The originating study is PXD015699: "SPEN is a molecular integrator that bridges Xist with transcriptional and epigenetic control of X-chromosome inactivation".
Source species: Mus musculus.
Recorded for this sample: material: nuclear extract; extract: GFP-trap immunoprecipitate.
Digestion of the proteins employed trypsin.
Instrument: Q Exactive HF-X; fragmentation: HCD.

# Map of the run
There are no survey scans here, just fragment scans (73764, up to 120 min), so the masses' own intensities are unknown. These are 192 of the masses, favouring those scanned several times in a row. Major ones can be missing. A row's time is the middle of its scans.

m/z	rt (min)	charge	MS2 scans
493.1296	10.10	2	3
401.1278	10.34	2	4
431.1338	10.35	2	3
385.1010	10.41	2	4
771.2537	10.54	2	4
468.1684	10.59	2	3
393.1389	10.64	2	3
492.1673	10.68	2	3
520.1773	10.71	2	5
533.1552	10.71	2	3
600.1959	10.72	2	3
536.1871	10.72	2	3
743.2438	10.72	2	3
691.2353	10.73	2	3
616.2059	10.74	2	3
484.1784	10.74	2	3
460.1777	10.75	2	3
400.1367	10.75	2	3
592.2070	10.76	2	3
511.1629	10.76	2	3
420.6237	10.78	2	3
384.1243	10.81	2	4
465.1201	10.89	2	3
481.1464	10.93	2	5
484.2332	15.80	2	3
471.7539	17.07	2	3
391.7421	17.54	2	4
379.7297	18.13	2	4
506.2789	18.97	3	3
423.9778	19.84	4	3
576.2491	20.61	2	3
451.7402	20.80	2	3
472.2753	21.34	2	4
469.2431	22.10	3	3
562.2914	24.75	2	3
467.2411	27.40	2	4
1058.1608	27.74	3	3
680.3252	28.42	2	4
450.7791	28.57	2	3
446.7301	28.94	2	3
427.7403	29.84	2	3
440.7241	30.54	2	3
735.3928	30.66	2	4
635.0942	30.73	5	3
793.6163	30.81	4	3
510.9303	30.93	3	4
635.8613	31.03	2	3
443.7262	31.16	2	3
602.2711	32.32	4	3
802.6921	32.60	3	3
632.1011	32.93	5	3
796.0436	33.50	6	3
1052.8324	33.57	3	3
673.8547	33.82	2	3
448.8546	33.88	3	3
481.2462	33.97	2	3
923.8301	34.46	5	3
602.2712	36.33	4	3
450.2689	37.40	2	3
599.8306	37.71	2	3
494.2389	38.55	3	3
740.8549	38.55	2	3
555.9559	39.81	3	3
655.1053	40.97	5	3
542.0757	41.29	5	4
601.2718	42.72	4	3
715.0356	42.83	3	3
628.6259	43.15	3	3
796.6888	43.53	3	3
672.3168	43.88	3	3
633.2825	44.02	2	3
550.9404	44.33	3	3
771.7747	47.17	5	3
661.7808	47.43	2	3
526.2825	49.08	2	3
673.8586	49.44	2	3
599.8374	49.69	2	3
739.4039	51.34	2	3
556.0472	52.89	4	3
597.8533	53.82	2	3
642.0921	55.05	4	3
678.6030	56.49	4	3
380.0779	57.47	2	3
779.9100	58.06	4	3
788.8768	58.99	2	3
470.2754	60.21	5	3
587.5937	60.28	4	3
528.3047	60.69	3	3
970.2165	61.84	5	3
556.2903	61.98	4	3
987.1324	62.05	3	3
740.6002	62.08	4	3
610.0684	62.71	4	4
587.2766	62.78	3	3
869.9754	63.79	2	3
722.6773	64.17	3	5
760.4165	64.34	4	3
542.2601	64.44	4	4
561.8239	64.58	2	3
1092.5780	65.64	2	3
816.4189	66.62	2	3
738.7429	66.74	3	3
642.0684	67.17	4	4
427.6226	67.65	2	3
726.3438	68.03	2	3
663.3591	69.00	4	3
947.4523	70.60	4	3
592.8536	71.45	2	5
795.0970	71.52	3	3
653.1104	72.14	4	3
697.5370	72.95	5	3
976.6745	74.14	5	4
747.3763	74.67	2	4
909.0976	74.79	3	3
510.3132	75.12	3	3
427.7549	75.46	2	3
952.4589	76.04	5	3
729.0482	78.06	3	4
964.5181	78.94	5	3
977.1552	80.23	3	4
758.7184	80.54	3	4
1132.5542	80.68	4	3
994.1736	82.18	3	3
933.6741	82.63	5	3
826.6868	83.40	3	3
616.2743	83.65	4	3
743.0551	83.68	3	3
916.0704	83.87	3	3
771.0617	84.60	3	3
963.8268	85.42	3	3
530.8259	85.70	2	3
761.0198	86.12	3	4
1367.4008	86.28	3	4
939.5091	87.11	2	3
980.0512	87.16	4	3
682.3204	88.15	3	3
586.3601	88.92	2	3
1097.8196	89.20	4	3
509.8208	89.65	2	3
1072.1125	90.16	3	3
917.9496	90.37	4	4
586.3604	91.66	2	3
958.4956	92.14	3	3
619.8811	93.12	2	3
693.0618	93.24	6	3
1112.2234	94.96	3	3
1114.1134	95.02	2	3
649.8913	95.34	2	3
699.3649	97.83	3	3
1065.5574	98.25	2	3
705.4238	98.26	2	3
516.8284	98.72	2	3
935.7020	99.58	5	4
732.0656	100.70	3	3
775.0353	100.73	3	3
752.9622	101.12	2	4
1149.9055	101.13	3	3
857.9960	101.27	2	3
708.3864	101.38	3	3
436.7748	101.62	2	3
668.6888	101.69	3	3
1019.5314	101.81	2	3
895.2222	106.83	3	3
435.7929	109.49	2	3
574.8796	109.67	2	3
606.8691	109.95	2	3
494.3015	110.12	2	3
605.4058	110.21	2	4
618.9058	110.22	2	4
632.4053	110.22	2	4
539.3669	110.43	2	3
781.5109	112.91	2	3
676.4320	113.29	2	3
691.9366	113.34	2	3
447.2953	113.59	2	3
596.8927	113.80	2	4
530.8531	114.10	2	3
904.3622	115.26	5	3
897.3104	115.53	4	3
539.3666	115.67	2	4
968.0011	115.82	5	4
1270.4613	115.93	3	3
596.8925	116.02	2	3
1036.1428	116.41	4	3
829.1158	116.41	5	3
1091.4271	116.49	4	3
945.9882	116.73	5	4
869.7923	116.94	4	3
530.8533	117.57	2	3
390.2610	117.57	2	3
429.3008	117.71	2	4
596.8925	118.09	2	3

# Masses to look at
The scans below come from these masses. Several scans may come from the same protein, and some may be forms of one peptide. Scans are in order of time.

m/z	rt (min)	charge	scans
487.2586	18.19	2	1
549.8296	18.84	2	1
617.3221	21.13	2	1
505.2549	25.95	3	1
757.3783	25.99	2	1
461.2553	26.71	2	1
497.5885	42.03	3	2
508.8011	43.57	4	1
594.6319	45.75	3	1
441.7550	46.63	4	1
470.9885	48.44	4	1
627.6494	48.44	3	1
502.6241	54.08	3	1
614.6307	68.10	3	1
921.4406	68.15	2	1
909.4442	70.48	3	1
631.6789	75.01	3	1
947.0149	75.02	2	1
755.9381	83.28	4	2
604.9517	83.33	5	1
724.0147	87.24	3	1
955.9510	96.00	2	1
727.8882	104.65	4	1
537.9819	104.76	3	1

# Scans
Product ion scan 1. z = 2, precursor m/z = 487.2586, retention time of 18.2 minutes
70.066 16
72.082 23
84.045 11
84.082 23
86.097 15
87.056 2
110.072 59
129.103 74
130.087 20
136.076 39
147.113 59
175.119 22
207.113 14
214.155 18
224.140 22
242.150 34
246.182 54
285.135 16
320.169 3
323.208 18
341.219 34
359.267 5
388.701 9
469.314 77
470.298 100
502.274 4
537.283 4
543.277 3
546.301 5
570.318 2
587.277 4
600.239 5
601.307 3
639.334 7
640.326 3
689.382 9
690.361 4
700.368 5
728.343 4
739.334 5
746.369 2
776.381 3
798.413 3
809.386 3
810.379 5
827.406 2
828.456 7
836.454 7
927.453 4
Matched peaks:
129.103: y1-H2O
110.072: H immonium
147.113: y1
246.182: y2
84.082: K-NH3 immonium
72.082: V immonium
130.087: y1-NH3
285.135: b2
84.045: E-H2O immonium
689.382: y6
836.454: y7
810.379: b7-NH3
600.239: b5
728.343: b6
809.386: b7-H2O
827.406: b7
Best match: HFAEDKVK 0.99
Protein: Ankyrin repeat domain-containing protein 11 (Ankrd11, E9Q4F7)

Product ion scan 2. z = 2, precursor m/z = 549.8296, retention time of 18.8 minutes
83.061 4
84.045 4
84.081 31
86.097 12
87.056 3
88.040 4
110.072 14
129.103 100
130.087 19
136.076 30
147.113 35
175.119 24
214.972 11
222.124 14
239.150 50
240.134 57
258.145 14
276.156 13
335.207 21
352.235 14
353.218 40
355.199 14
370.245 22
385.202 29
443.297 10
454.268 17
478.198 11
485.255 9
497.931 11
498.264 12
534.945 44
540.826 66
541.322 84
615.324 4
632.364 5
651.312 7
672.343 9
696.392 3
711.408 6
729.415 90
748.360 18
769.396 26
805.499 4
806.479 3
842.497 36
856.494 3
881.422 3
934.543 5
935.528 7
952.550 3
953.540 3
Matched peaks:
129.103: y1-H2O
729.415: y6
541.322: prec-NH3^2
540.826: prec-H2O^2
240.134: b2-NH3
239.150: b2-H2O
353.218: b3-NH3
842.497: y7
147.113: y1
84.081: K-NH3 immonium
370.245: b3
130.087: y1-NH3
454.268: internal PEKV
258.145: y2-H2O
352.235: b3-H2O
355.199: internal PEK
276.156: y2
86.097: L/I immonium
935.528: b8-NH3
711.408: y6-H2O
632.364: y5
934.543: b8-H2O
84.045: E-H2O immonium
805.499: b7-H2O
806.479: b7-NH3
952.550: b8
Best match: QKLPEKVEK 0.99
Protein: Ankyrin repeat domain-containing protein 11 (Ankrd11, E9Q4F7)

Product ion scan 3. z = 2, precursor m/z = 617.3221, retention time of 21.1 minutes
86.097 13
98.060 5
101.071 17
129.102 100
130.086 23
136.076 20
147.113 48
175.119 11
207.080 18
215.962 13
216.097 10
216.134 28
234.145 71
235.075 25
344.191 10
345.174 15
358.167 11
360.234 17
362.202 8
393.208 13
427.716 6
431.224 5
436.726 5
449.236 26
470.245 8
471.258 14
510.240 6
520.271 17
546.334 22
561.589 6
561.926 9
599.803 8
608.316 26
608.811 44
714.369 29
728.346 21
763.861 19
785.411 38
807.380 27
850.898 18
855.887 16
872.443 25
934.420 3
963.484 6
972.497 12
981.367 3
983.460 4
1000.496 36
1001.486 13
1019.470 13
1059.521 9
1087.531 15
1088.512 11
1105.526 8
Matched peaks:
129.102: y1-H2O
234.145: y2
147.113: y1
608.811: prec-NH3^2
785.411: b7
1000.496: b9
714.369: b6
216.134: y2-H2O
608.316: prec-H2O^2
449.236: y4
872.443: b8
130.086: y1-NH3
101.071: Q immonium
520.271: y5
345.174: y3-NH3
1087.531: b10
86.097: L/I immonium
393.208: b7^2
344.191: y3-H2O
216.097: internal SQ
470.245: b4
362.202: y3
963.484: y9
427.716: b8-H2O^2
436.726: b8^2
431.224: y4-H2O
983.460: b9-NH3
Best match: NRAQMLASQSK 0.99
Protein: Ankyrin repeat domain-containing protein 11 (Ankrd11, E9Q4F7)

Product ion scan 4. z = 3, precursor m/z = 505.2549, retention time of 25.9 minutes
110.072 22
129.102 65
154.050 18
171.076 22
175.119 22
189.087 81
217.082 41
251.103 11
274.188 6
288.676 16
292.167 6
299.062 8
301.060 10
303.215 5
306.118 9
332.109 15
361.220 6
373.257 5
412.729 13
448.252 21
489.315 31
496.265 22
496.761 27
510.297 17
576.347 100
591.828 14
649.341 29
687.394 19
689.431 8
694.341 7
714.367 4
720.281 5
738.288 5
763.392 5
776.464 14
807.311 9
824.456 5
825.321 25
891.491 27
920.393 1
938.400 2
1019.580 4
Matched peaks:
576.347: y5
189.087: a2
129.102: y1-H2O
217.082: b2
489.315: y4
649.341: y11^2
891.491: y8
825.321: b7
510.297: y9^2
288.676: y5^2
332.109: b3
776.464: y7
591.828: y10^2
807.311: b7-H2O
689.431: y6
292.167: internal YK
720.281: b6-H2O
738.288: b6
303.215: y2
1019.580: y9
920.393: b8-H2O
Best match: SEDYKDSISSVRK 0.99
Protein: Ankyrin repeat domain-containing protein 11 (Ankrd11, E9Q4F7)

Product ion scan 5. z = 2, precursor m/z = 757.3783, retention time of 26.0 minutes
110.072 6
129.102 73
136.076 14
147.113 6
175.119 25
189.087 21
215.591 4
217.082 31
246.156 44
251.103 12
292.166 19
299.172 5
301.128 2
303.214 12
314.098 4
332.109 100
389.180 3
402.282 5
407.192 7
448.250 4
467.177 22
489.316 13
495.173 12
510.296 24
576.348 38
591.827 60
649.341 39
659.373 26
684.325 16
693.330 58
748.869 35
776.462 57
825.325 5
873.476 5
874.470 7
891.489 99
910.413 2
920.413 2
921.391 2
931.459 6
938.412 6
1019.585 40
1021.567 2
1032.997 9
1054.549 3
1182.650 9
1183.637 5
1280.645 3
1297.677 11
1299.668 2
The same neutral mass as scan 4, at another charge and at about the same time. The peaks in common include that scan's y4, y5, y7, y8, y9, y9^2, y10^2 and y11^2.
Matched peaks:
332.109: b3
891.489: y8
129.102: y1-H2O
591.827: y10^2
776.462: y7
1019.585: y9
649.341: y11^2
576.348: y5
748.869: prec-NH3^2
217.082: b2
510.296: y9^2
467.177: a4
189.087: a2
292.166: internal YK
684.325: b12^2
136.076: Y immonium
489.316: y4
303.214: y2
495.173: b4
1297.677: y11
1182.650: y10
407.192: internal DYK
874.470: y8-NH3
147.113: y1
938.412: b8
825.325: b7
402.282: y3
873.476: y8-H2O
314.098: b3-H2O
1280.645: y11-NH3
921.391: b8-NH3
910.413: a8
Best match: SEDYKDSISSVRK 0.99
Protein: Ankyrin repeat domain-containing protein 11 (Ankrd11, E9Q4F7)

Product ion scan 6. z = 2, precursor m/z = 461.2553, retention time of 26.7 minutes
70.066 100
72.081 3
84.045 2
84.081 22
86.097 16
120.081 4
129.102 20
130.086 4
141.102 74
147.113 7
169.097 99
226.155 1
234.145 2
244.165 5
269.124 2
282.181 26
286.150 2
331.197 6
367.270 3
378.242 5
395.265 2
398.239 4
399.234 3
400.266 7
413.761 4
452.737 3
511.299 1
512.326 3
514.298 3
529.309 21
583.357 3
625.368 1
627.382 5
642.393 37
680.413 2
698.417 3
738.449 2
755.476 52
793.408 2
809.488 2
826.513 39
Matched peaks:
70.066: P immonium
84.081: K-NH3 immonium
129.102: y1-H2O
86.097: L/I immonium
147.113: y1
331.197: y3
130.086: y1-NH3
120.081: F immonium
452.737: prec-NH3^2
793.408: y7
234.145: y2
Best match: KSLDFPSK 0.99
Protein: Ankyrin repeat domain-containing protein 11 (Ankrd11, E9Q4F7)

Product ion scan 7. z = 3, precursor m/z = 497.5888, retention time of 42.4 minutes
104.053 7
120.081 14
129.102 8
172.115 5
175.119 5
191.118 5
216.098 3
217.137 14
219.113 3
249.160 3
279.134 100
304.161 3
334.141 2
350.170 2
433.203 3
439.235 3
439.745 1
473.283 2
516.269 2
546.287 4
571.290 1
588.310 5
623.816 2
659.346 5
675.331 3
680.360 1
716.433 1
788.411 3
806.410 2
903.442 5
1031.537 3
Matched peaks:
217.137: a2
104.053: M immonium
903.442: y7
175.119: y1
588.310: b5
546.287: y4
304.161: y2
433.203: y3
675.331: y5
1031.537: y8
788.411: y6
623.816: y10^2
516.269: y8^2
680.360: y11^2
571.290: b5-NH3
Best match: MLSQKDLEIEER 0.99
Protein: Ankyrin repeat domain-containing protein 11 (Ankrd11, E9Q4F7)
Likely also present: DAFADAVQR, 2+, precursor 496.74. Ions: b3 334.141, y4 473.283, y6 659.346, y7 806.410

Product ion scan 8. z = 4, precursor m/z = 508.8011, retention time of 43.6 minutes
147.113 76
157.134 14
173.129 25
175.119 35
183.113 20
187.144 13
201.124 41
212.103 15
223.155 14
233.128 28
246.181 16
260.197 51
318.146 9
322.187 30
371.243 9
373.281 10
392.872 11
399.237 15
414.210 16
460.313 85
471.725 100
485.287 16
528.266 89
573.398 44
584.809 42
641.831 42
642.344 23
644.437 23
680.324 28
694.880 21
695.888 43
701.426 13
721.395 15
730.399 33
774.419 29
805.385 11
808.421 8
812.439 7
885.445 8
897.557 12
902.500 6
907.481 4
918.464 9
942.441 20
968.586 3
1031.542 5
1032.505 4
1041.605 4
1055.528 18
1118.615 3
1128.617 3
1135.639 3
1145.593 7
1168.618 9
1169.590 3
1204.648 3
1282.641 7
Matched peaks:
460.313: y4
147.113: y1
260.197: y2
573.398: y5
730.399: b13^2
644.437: y6
694.880: b12^2
399.237: b3
721.395: b13-H2O^2
187.144: y3^2
897.557: b7
373.281: y3
371.243: a3
318.146: internal PYG
1135.639: y11
1118.615: y11-NH3
Best match: RIEKELKPYGSSAISILK 0.90
Protein: Ankyrin repeat domain-containing protein 11 (Ankrd11, E9Q4F7)

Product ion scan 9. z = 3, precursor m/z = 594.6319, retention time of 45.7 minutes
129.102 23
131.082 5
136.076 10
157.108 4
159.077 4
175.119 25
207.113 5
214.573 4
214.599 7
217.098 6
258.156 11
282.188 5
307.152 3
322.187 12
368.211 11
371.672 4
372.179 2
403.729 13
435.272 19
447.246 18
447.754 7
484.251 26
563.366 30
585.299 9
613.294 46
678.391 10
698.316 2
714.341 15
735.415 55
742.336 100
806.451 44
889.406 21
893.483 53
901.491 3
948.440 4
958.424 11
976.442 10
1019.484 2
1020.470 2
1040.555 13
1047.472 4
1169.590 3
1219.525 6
Matched peaks:
742.336: b6
735.415: y6
893.483: y8
613.294: b5
806.451: y7
563.366: y4
484.251: b4
175.119: y1
889.406: b7
435.272: y3
447.246: y8^2
714.341: y12^2
1040.555: y9
403.729: y7^2
322.187: y2
958.424: b8-H2O
368.211: y6^2
258.156: b2
976.442: b8
678.391: y5
585.299: y10^2
1219.525: b11
131.082: internal SA-CO
282.188: y4^2
157.108: y1-H2O
159.077: internal SA
371.672: b6^2
1047.472: b9
948.440: a8
307.152: b5^2
1169.590: y10
1019.484: a9
Best match: RTPEEEFSAGDKLFR 0.99
Protein: Ankyrin repeat domain-containing protein 11 (Ankrd11, E9Q4F7)

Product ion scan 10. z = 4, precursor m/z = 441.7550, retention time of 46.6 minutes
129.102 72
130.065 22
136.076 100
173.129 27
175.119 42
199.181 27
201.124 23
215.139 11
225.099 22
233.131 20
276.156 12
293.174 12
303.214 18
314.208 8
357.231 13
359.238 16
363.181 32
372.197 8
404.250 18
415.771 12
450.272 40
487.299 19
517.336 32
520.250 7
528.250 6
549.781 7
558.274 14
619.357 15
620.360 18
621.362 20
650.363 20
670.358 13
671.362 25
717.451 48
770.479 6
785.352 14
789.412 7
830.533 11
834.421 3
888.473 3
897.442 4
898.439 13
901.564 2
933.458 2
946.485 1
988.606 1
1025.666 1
Matched peaks:
136.076: Y immonium
129.102: y1-H2O
717.451: y6
450.272: b4-H2O
517.336: y4
671.362: b6-H2O 13C
404.250: y3
670.358: b6-H2O
415.771: y7^2
276.156: y2
830.533: y7
215.139: a2
314.208: internal ISI
901.564: y8
933.458: b9
988.606: y9
Best match: ELKPYGSSAISILKEK picked at isotope +1 0.90
Protein: Ankyrin repeat domain-containing protein 11 (Ankrd11, E9Q4F7)

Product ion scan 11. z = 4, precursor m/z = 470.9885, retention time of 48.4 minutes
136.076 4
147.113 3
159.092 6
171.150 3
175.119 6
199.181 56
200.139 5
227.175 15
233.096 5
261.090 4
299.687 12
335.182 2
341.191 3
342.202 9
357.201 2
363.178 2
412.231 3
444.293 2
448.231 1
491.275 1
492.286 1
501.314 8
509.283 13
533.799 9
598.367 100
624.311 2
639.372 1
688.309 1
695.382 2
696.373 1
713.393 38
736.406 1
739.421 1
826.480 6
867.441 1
Matched peaks:
509.283: y5
159.092: W immonium
233.096: a2
261.090: b2
412.231: y4
147.113: y1
341.191: y3
624.311: y6
688.309: b5
Best match: MEWQLKAQELDPAGHK 0.90
Protein: Ankyrin repeat domain-containing protein 11 (Ankrd11, E9Q4F7)

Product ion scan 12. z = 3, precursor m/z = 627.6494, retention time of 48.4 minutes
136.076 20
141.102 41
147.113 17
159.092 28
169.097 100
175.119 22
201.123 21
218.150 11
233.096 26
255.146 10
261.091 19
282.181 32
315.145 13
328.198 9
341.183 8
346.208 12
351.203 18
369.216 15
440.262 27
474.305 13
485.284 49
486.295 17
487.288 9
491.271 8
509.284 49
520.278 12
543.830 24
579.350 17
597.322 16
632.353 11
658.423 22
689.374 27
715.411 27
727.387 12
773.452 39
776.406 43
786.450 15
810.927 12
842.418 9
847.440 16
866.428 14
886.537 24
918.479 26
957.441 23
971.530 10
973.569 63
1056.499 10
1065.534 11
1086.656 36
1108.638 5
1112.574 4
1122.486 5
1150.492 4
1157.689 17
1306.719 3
Same neutral mass as scan 11, in a different charge state and at about the same time. Shared peaks include scan 11's b2, y1 and y5.
Matched peaks:
509.284: y5
159.092: W immonium
233.096: a2
261.091: b2
147.113: y1
597.322: y11^2
810.927: y14^2
1065.534: y10
255.146: y5^2
1306.719: y12
Best match: MEWQLKAQELDPAGHK 0.90
Protein: Ankyrin repeat domain-containing protein 11 (Ankrd11, E9Q4F7)

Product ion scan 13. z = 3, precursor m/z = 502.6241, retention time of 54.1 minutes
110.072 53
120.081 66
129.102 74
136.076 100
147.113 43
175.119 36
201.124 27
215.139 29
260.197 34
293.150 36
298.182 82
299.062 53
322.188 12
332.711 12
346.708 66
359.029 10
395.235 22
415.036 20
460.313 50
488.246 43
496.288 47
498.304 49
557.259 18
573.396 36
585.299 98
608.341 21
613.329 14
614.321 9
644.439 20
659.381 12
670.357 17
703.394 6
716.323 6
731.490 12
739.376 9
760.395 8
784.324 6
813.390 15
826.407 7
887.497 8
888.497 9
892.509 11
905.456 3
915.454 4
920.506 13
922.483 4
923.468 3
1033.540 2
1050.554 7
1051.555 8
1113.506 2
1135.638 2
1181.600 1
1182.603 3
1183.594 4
Relative to scan 8, this peptide measures about 526.32 Da lighter. Shared peaks include that scan's y1, y2, y4, y5, y6 and y11.
Matched peaks:
136.076: Y immonium
129.102: y1-H2O
460.313: y4
147.113: y1
573.396: y5
260.197: y2
215.139: a2
644.439: y6
670.357: b6-H2O
613.329: b5-H2O
614.321: b5-NH3
915.454: b9-H2O
1135.638: y11
Best match: ELKPYGSSAISILK 0.90
Protein: Ankyrin repeat domain-containing protein 11 (Ankrd11, E9Q4F7)
Likely also present: DIRLPPPMPPSER, 3+, precursor 502.27. Ions: y1 175.119, y4 488.246, b4 498.304, y5 585.299, y7 813.390, b8 920.506

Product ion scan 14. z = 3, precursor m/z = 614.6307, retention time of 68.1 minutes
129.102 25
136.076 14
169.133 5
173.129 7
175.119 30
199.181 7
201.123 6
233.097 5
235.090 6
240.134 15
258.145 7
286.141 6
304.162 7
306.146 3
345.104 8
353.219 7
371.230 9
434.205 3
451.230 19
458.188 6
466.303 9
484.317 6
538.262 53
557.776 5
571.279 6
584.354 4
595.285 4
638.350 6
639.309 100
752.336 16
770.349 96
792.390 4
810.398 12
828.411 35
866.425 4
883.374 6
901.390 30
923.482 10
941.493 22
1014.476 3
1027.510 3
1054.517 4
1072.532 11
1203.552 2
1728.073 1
Matched peaks:
639.309: y5
770.349: y6
538.262: y4
828.411: b8
901.390: y7
175.119: y1
941.493: b9
451.230: y3
752.336: y6-H2O
240.134: b2-H2O
810.398: b8-H2O
1072.532: b10
923.482: b9-H2O
371.230: b3
466.303: b4-H2O
345.104: internal GDGD
353.219: b3-H2O
258.145: b2
304.162: y2
883.374: y7-H2O
484.317: b4
638.350: b6-H2O
286.141: internal LGD
233.097: internal MT
1054.517: b10-H2O
434.205: y3-NH3
1014.476: y8
Best match: EKLLGDGDLMMTSFER 0.99
Protein: Ankyrin repeat domain-containing protein 11 (Ankrd11, E9Q4F7)

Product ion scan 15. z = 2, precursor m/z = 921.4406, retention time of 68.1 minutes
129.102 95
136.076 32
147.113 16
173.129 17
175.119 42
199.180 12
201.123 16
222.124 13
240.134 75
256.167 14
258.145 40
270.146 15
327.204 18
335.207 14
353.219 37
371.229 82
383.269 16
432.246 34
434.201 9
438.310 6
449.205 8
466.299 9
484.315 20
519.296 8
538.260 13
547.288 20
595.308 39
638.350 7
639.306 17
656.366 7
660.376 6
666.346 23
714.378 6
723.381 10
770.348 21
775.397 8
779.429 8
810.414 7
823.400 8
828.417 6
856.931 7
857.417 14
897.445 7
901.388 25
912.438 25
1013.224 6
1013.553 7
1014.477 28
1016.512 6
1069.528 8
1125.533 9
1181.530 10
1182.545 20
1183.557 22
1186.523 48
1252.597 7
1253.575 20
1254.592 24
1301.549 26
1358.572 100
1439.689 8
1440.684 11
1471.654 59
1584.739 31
The same neutral mass as scan 14, in a different charge state and at about the same time. The peaks in common include that scan's b4, b8, y1, y4, y5, y6, y7 and y8.
Matched peaks:
1358.572: y12
371.229: b3
240.134: b2-H2O
1471.654: y13
1186.523: y10
175.119: y1
258.145: b2
353.219: b3-H2O
1584.739: y14
1014.477: y8
1301.549: y11
912.438: prec-H2O^2
901.388: y7
770.348: y6
484.315: b4
639.306: y5
538.260: y4
466.299: b4-H2O
434.201: y3-NH3
656.366: b6
856.931: y15^2
638.350: b6-H2O
828.417: b8
Best match: EKLLGDGDLMMTSFER 0.99
Protein: Ankyrin repeat domain-containing protein 11 (Ankrd11, E9Q4F7)

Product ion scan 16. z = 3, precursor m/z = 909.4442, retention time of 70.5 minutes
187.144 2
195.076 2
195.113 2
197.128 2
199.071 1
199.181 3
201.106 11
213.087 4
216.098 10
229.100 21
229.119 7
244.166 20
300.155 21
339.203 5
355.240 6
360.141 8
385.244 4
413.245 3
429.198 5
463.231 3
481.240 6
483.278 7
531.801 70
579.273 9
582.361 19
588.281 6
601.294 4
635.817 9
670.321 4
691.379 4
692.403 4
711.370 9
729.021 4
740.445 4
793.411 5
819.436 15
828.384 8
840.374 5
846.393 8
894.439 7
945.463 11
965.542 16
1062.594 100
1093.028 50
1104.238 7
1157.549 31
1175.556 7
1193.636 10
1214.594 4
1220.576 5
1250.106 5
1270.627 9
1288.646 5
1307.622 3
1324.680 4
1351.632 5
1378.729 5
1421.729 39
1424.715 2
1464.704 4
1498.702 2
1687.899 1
Matched peaks:
1093.028: y17^2
1157.549: y18^2
300.155: b3
229.119: b2
894.439: y14^2
793.411: y12^2
385.244: a4
692.403: y5
1324.680: y10-H2O
413.245: b4
1498.702: b13
Best match: LDAIEPYHSDRSNPYFEYLQIR 0.90
Protein: Ankyrin repeat domain-containing protein 11 (Ankrd11, E9Q4F7)

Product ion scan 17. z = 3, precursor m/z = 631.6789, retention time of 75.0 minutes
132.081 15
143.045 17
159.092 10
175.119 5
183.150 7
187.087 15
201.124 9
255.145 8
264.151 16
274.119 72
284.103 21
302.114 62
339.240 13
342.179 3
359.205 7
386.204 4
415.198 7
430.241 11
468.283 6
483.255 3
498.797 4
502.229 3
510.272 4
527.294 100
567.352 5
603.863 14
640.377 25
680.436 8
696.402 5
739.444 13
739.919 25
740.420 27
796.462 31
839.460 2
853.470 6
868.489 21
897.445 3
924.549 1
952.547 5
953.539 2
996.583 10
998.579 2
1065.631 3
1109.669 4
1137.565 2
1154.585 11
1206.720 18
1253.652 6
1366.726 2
Matched peaks:
527.294: y5
274.119: a2
302.114: b2
796.462: y15^2
740.420: y14^2 13C
640.377: y6
739.919: y14^2
868.489: y8
284.103: b2-H2O
1206.720: y11
264.151: y5^2
603.863: y11^2
339.240: internal PLK
739.444: y7
1154.585: b10
430.241: y4
996.583: y9
159.092: W immonium
201.124: internal LS
255.145: y2-NH3
680.436: internal PLKEVL
415.198: b3
359.205: y3
1253.652: b11
468.283: internal PLKE
567.352: internal PLKEV
175.119: y1
696.402: y13^2
386.204: internal LSGQ
510.272: y5-NH3
1109.669: y10
498.797: y9^2
342.179: y3-NH3
502.229: b4
897.445: b8
1137.565: b10-NH3
1366.726: b12
Best match: DWLSGQPLKEVLPASPR 0.99
Protein: Ankyrin repeat domain-containing protein 11 (Ankrd11, E9Q4F7)

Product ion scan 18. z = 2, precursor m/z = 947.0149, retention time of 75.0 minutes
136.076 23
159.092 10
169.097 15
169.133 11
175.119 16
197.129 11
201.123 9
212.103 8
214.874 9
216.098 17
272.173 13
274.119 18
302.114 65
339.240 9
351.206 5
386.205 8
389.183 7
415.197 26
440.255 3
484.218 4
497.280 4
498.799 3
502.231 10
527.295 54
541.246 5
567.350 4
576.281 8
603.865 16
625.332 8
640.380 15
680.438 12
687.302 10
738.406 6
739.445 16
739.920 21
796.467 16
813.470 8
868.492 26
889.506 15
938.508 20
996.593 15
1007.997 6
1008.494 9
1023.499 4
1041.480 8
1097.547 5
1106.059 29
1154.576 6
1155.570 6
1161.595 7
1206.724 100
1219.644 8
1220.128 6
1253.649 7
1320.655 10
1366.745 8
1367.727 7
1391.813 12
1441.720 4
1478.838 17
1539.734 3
Same neutral mass as scan 17, in a different charge state and at about the same time. The peaks in common include that scan's y7, y8, y9, y9^2, y11, y11^2, y14^2 and y15^2.
Matched peaks:
1206.724: y11
302.114: b2
527.295: y5
415.197: b3
868.492: y8
739.920: y14^2
938.508: prec-NH3^2
274.119: a2
1478.838: y14
739.445: y7
796.467: y15^2
175.119: y1
603.865: y11^2
640.380: y6
996.593: y9
889.506: y16^2
169.097: internal PA
272.173: y2
680.438: internal PLKEVL
1391.813: y13
502.231: b4
159.092: W immonium
687.302: b6
339.240: internal PLK
201.123: internal LS
1366.745: b12
386.205: internal LSGQ
1253.649: b11
1155.570: b10 13C
1154.576: b10
541.246: b5-H2O
567.350: internal PLKEV
484.218: b4-H2O
498.799: y9^2
Best match: DWLSGQPLKEVLPASPR 0.99
Protein: Ankyrin repeat domain-containing protein 11 (Ankrd11, E9Q4F7)

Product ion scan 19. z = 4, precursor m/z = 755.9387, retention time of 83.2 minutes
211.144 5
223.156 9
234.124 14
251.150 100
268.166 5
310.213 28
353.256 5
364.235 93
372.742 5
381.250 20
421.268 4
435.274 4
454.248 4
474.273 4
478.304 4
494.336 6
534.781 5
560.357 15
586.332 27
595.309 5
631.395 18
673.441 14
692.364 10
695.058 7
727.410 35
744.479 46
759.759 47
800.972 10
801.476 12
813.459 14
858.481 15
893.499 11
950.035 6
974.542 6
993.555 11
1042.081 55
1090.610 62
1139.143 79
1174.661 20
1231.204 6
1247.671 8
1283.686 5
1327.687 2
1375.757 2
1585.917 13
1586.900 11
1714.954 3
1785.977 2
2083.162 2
Matched peaks:
251.150: b2
364.235: b3
1139.143: y20^2
1090.610: y19^2
1042.081: y18^2
759.759: y20^3
744.479: b7
727.410: y19^3
310.213: internal IPV
381.250: internal PVIA
1174.661: y21^2
560.357: b5
858.481: y7
673.441: b6
1585.917: y13
893.499: y15^2
993.555: y17^2
223.156: a2
1247.671: y10
695.058: y18^3
1231.204: y22^2
950.035: y16^2
595.309: internal PPSLAE
372.742: b7^2
211.144: internal IP
421.268: b8^2
474.273: y4
478.304: internal PVIAP
1714.954: y14
1375.757: y11
2083.162: y18
1785.977: y15
Best match: LHIPVIAPPPSLAEPLKELFKQQEAVR 0.99
Protein: Ankyrin repeat domain-containing protein 11 (Ankrd11, E9Q4F7)

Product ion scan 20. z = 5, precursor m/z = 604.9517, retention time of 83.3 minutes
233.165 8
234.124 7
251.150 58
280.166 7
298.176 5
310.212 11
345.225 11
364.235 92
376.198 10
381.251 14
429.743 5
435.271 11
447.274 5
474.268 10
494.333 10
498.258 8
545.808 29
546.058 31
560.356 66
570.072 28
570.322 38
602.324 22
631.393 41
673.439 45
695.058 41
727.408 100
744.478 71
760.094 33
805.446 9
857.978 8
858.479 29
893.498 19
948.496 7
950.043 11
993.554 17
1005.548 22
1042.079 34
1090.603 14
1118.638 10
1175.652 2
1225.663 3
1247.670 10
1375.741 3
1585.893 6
The same neutral mass as scan 19, at another charge and at about the same time. Shared peaks include that scan's y13, y15^2, y16^2, y17^2, y18^2, y18^3, y19^2 and y19^3.
Matched peaks:
727.408: y19^3
364.235: b3
744.478: b7
560.356: b5
251.150: b2
673.439: b6
695.058: y18^3
1042.079: y18^2
858.479: y7
602.324: y5
1005.548: y8
893.498: y15^2
993.554: y17^2
1090.603: y19^2
381.251: internal PVIA
310.212: internal IPV
950.043: y16^2
345.225: y3
1118.638: y9
1247.670: y10
474.268: y4
498.258: internal PSLAE
857.978: y14^2
280.166: internal PSL-H2O
1585.893: y13
298.176: internal PSL
447.274: internal HIPV
429.743: y7^2
Best match: LHIPVIAPPPSLAEPLKELFKQQEAVR 0.99
Protein: Ankyrin repeat domain-containing protein 11 (Ankrd11, E9Q4F7)

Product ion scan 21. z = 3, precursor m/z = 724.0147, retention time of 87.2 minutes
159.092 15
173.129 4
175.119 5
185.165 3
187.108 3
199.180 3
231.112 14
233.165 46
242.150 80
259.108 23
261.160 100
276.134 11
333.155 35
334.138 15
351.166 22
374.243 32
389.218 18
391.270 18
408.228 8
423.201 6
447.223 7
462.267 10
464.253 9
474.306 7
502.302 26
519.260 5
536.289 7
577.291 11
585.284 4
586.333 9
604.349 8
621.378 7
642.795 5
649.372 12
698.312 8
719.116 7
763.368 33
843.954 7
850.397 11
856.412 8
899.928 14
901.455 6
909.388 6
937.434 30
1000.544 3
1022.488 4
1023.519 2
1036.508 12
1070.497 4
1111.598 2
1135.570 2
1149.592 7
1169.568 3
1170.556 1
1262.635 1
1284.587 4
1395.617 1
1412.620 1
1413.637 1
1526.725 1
Matched peaks:
763.368: y12^2
259.108: b2
159.092: W immonium
899.928: y14^2
231.112: a2
698.312: y11-NH3^2
856.412: y13^2
642.795: y10^2
1070.497: y8
1284.587: y10
585.284: y9^2
1169.568: y9
1412.620: y11
1395.617: y11-NH3
Best match: [-17.0265]-QFISWLQDVDDKYDRMK 0.99
Protein: Ankyrin repeat domain-containing protein 11 (Ankrd11, E9Q4F7)
Likely also present: FSPNTSQFLLVSSWDTSVR, 3+, precursor 724.36. Ions: y1 175.119, y4 462.267, y5 577.291, y8 937.434, b9 1022.488, y9 1036.508, b10 1135.570, y10 1149.592

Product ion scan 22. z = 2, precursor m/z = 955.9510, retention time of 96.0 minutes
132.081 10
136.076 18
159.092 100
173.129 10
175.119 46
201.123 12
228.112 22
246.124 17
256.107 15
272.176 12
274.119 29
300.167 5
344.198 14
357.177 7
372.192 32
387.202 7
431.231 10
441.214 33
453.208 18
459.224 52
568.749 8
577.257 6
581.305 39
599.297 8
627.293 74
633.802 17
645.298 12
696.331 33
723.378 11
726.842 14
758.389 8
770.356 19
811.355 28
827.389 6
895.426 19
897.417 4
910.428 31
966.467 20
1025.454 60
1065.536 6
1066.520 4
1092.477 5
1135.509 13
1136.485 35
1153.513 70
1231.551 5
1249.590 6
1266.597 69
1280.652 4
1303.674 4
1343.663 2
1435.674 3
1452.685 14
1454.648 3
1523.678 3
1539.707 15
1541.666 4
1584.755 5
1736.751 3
Relative to scan 21, the neutral mass is about 259.13 Da lighter. Shifted by that mass, divided by the ion's charge: scan 21's y8 to 811.355 (y6 here), y9 to 910.428 (y7 here), y10 to 1025.454 (y8 here), y12^2 to 633.802 (y10^2 here), y13^2 to 726.842 (y11^2 here).
Matched peaks:
159.092: W immonium
627.293: b5-H2O
1153.513: y9
1266.597: y10
1025.454: y8
459.224: b4
175.119: y1
581.305: y4
1136.485: y9-NH3
441.214: b4-H2O
696.331: y5
372.192: b3
910.428: y7
274.119: internal SW
811.355: y6
770.356: y12^2
453.208: y3
136.076: Y immonium
246.124: internal SW-CO
633.802: y10^2
256.107: internal SW-H2O
1539.707: y12
1452.685: y11
726.842: y11^2
344.198: a3
1135.509: y9-H2O
201.123: internal IS
645.298: b5
431.231: a4
173.129: internal IS-CO
758.389: b6
568.749: y9-NH3^2
357.177: internal LQD
387.202: internal ISW
577.257: y9^2
Best match: [-17.0265]-QFISWLQDVDDKYDR 0.99
Protein: Ankyrin repeat domain-containing protein 11 (Ankrd11, E9Q4F7)

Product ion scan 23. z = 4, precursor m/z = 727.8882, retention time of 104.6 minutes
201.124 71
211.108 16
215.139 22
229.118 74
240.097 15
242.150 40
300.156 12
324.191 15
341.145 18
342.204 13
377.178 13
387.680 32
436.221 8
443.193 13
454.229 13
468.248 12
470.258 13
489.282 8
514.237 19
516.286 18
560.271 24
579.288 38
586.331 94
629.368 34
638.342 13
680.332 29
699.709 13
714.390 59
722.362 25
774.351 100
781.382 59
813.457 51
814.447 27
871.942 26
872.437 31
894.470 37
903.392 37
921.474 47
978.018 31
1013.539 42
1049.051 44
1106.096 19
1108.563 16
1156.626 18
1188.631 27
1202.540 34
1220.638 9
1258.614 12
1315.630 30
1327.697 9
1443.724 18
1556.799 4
Matched peaks:
774.351: y6
229.118: b2
201.124: a2
921.474: y16^2
1049.051: y19^2
1013.539: y18^2
242.150: internal IQ
903.392: y7
1202.540: y10
387.680: y6^2
872.437: y15^2 13C
978.018: y17^2
1315.630: y11
871.942: y15^2
722.362: y12^2
215.139: internal TL
514.237: y4
1443.724: y12
211.108: b2-H2O
324.191: b3-H2O
470.258: b4
342.204: b3
377.178: y3
699.709: y19^3
443.193: y7-H2O^2
300.156: internal DAI
1556.799: y13
Best match: EVIQQTLAAIVDAIKLDAIEPYHSDR 0.99
Protein: Ankyrin repeat domain-containing protein 11 (Ankrd11, E9Q4F7)

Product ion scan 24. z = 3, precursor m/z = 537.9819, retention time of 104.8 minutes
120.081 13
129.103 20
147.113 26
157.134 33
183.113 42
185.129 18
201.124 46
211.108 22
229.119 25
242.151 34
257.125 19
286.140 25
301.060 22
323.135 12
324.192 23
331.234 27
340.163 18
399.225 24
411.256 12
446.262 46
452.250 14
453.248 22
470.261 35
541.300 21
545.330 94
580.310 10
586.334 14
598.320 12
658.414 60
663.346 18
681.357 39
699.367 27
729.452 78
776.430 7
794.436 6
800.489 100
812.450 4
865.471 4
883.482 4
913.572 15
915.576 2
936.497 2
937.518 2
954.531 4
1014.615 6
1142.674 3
Matched peaks:
800.489: y8
545.330: y5
729.452: y7
658.414: y6
446.262: y4
201.124: a2
681.357: b6-H2O
470.261: b4
242.151: internal IQ
157.134: internal LA-CO
699.367: b6
331.234: y3
147.113: y1
229.119: b2
286.140: internal VDA
399.225: internal AIVD
324.192: b3-H2O
211.108: b2-H2O
129.103: y1-H2O
257.125: internal QQ
185.129: internal LA
913.572: y9
452.250: b4-H2O
598.320: b5
580.310: b5-H2O
1014.615: y10
794.436: b7-H2O
812.450: b7
883.482: b8
865.471: b8-H2O
954.531: b9
1142.674: y11
Best match: EVIQQTLAAIVDAIK 0.99
Protein: Ankyrin repeat domain-containing protein 11 (Ankrd11, E9Q4F7)

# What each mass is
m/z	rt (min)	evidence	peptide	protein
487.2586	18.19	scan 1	HFAEDKVK	Ankrd11
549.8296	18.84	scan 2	QKLPEKVEK	Ankrd11
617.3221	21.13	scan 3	NRAQMLASQSK	Ankrd11
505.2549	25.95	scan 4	SEDYKDSISSVRK	Ankrd11
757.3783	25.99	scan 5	SEDYKDSISSVRK	Ankrd11
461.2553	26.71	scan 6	KSLDFPSK	Ankrd11
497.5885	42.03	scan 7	MLSQKDLEIEER	Ankrd11
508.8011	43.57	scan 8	RIEKELKPYGSSAISILK	Ankrd11
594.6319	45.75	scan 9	RTPEEEFSAGDKLFR	Ankrd11
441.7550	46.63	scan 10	ELKPYGSSAISILKEK picked at isotope +1	Ankrd11
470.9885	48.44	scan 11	MEWQLKAQELDPAGHK	Ankrd11
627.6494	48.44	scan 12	MEWQLKAQELDPAGHK	Ankrd11
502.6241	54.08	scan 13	ELKPYGSSAISILK	Ankrd11
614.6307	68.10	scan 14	EKLLGDGDLMMTSFER	Ankrd11
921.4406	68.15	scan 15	EKLLGDGDLMMTSFER	Ankrd11
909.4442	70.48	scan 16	LDAIEPYHSDRSNPYFEYLQIR	Ankrd11
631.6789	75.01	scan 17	DWLSGQPLKEVLPASPR	Ankrd11
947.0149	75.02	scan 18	DWLSGQPLKEVLPASPR	Ankrd11
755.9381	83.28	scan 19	LHIPVIAPPPSLAEPLKELFKQQEAVR	Ankrd11
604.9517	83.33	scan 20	LHIPVIAPPPSLAEPLKELFKQQEAVR	Ankrd11
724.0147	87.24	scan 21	[-17.0265]-QFISWLQDVDDKYDRMK	Ankrd11
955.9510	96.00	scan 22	[-17.0265]-QFISWLQDVDDKYDR	Ankrd11
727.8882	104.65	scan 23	EVIQQTLAAIVDAIKLDAIEPYHSDR	Ankrd11
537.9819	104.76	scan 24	EVIQQTLAAIVDAIK	Ankrd11

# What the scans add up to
- Scans 1, 2, 3, 4, 5, 6, 7, 8, 9, 10, 11, 12, 13, 14, 15, 16, 17, 18, 19, 20, 21, 22, 23 and 24: 19 peptides of Ankyrin repeat domain-containing protein 11 (Ankrd11, E9Q4F7). These scans cover residues 1230-1238, 1240-1247, 1373-1385, 1438-1457, 1560-1587, 1622-1629, 1662-1678, 1782-1796, 2321-2331, 2389-2425, 2466-2492, 2566-2582 and 2602-2617 of its 2643 residues.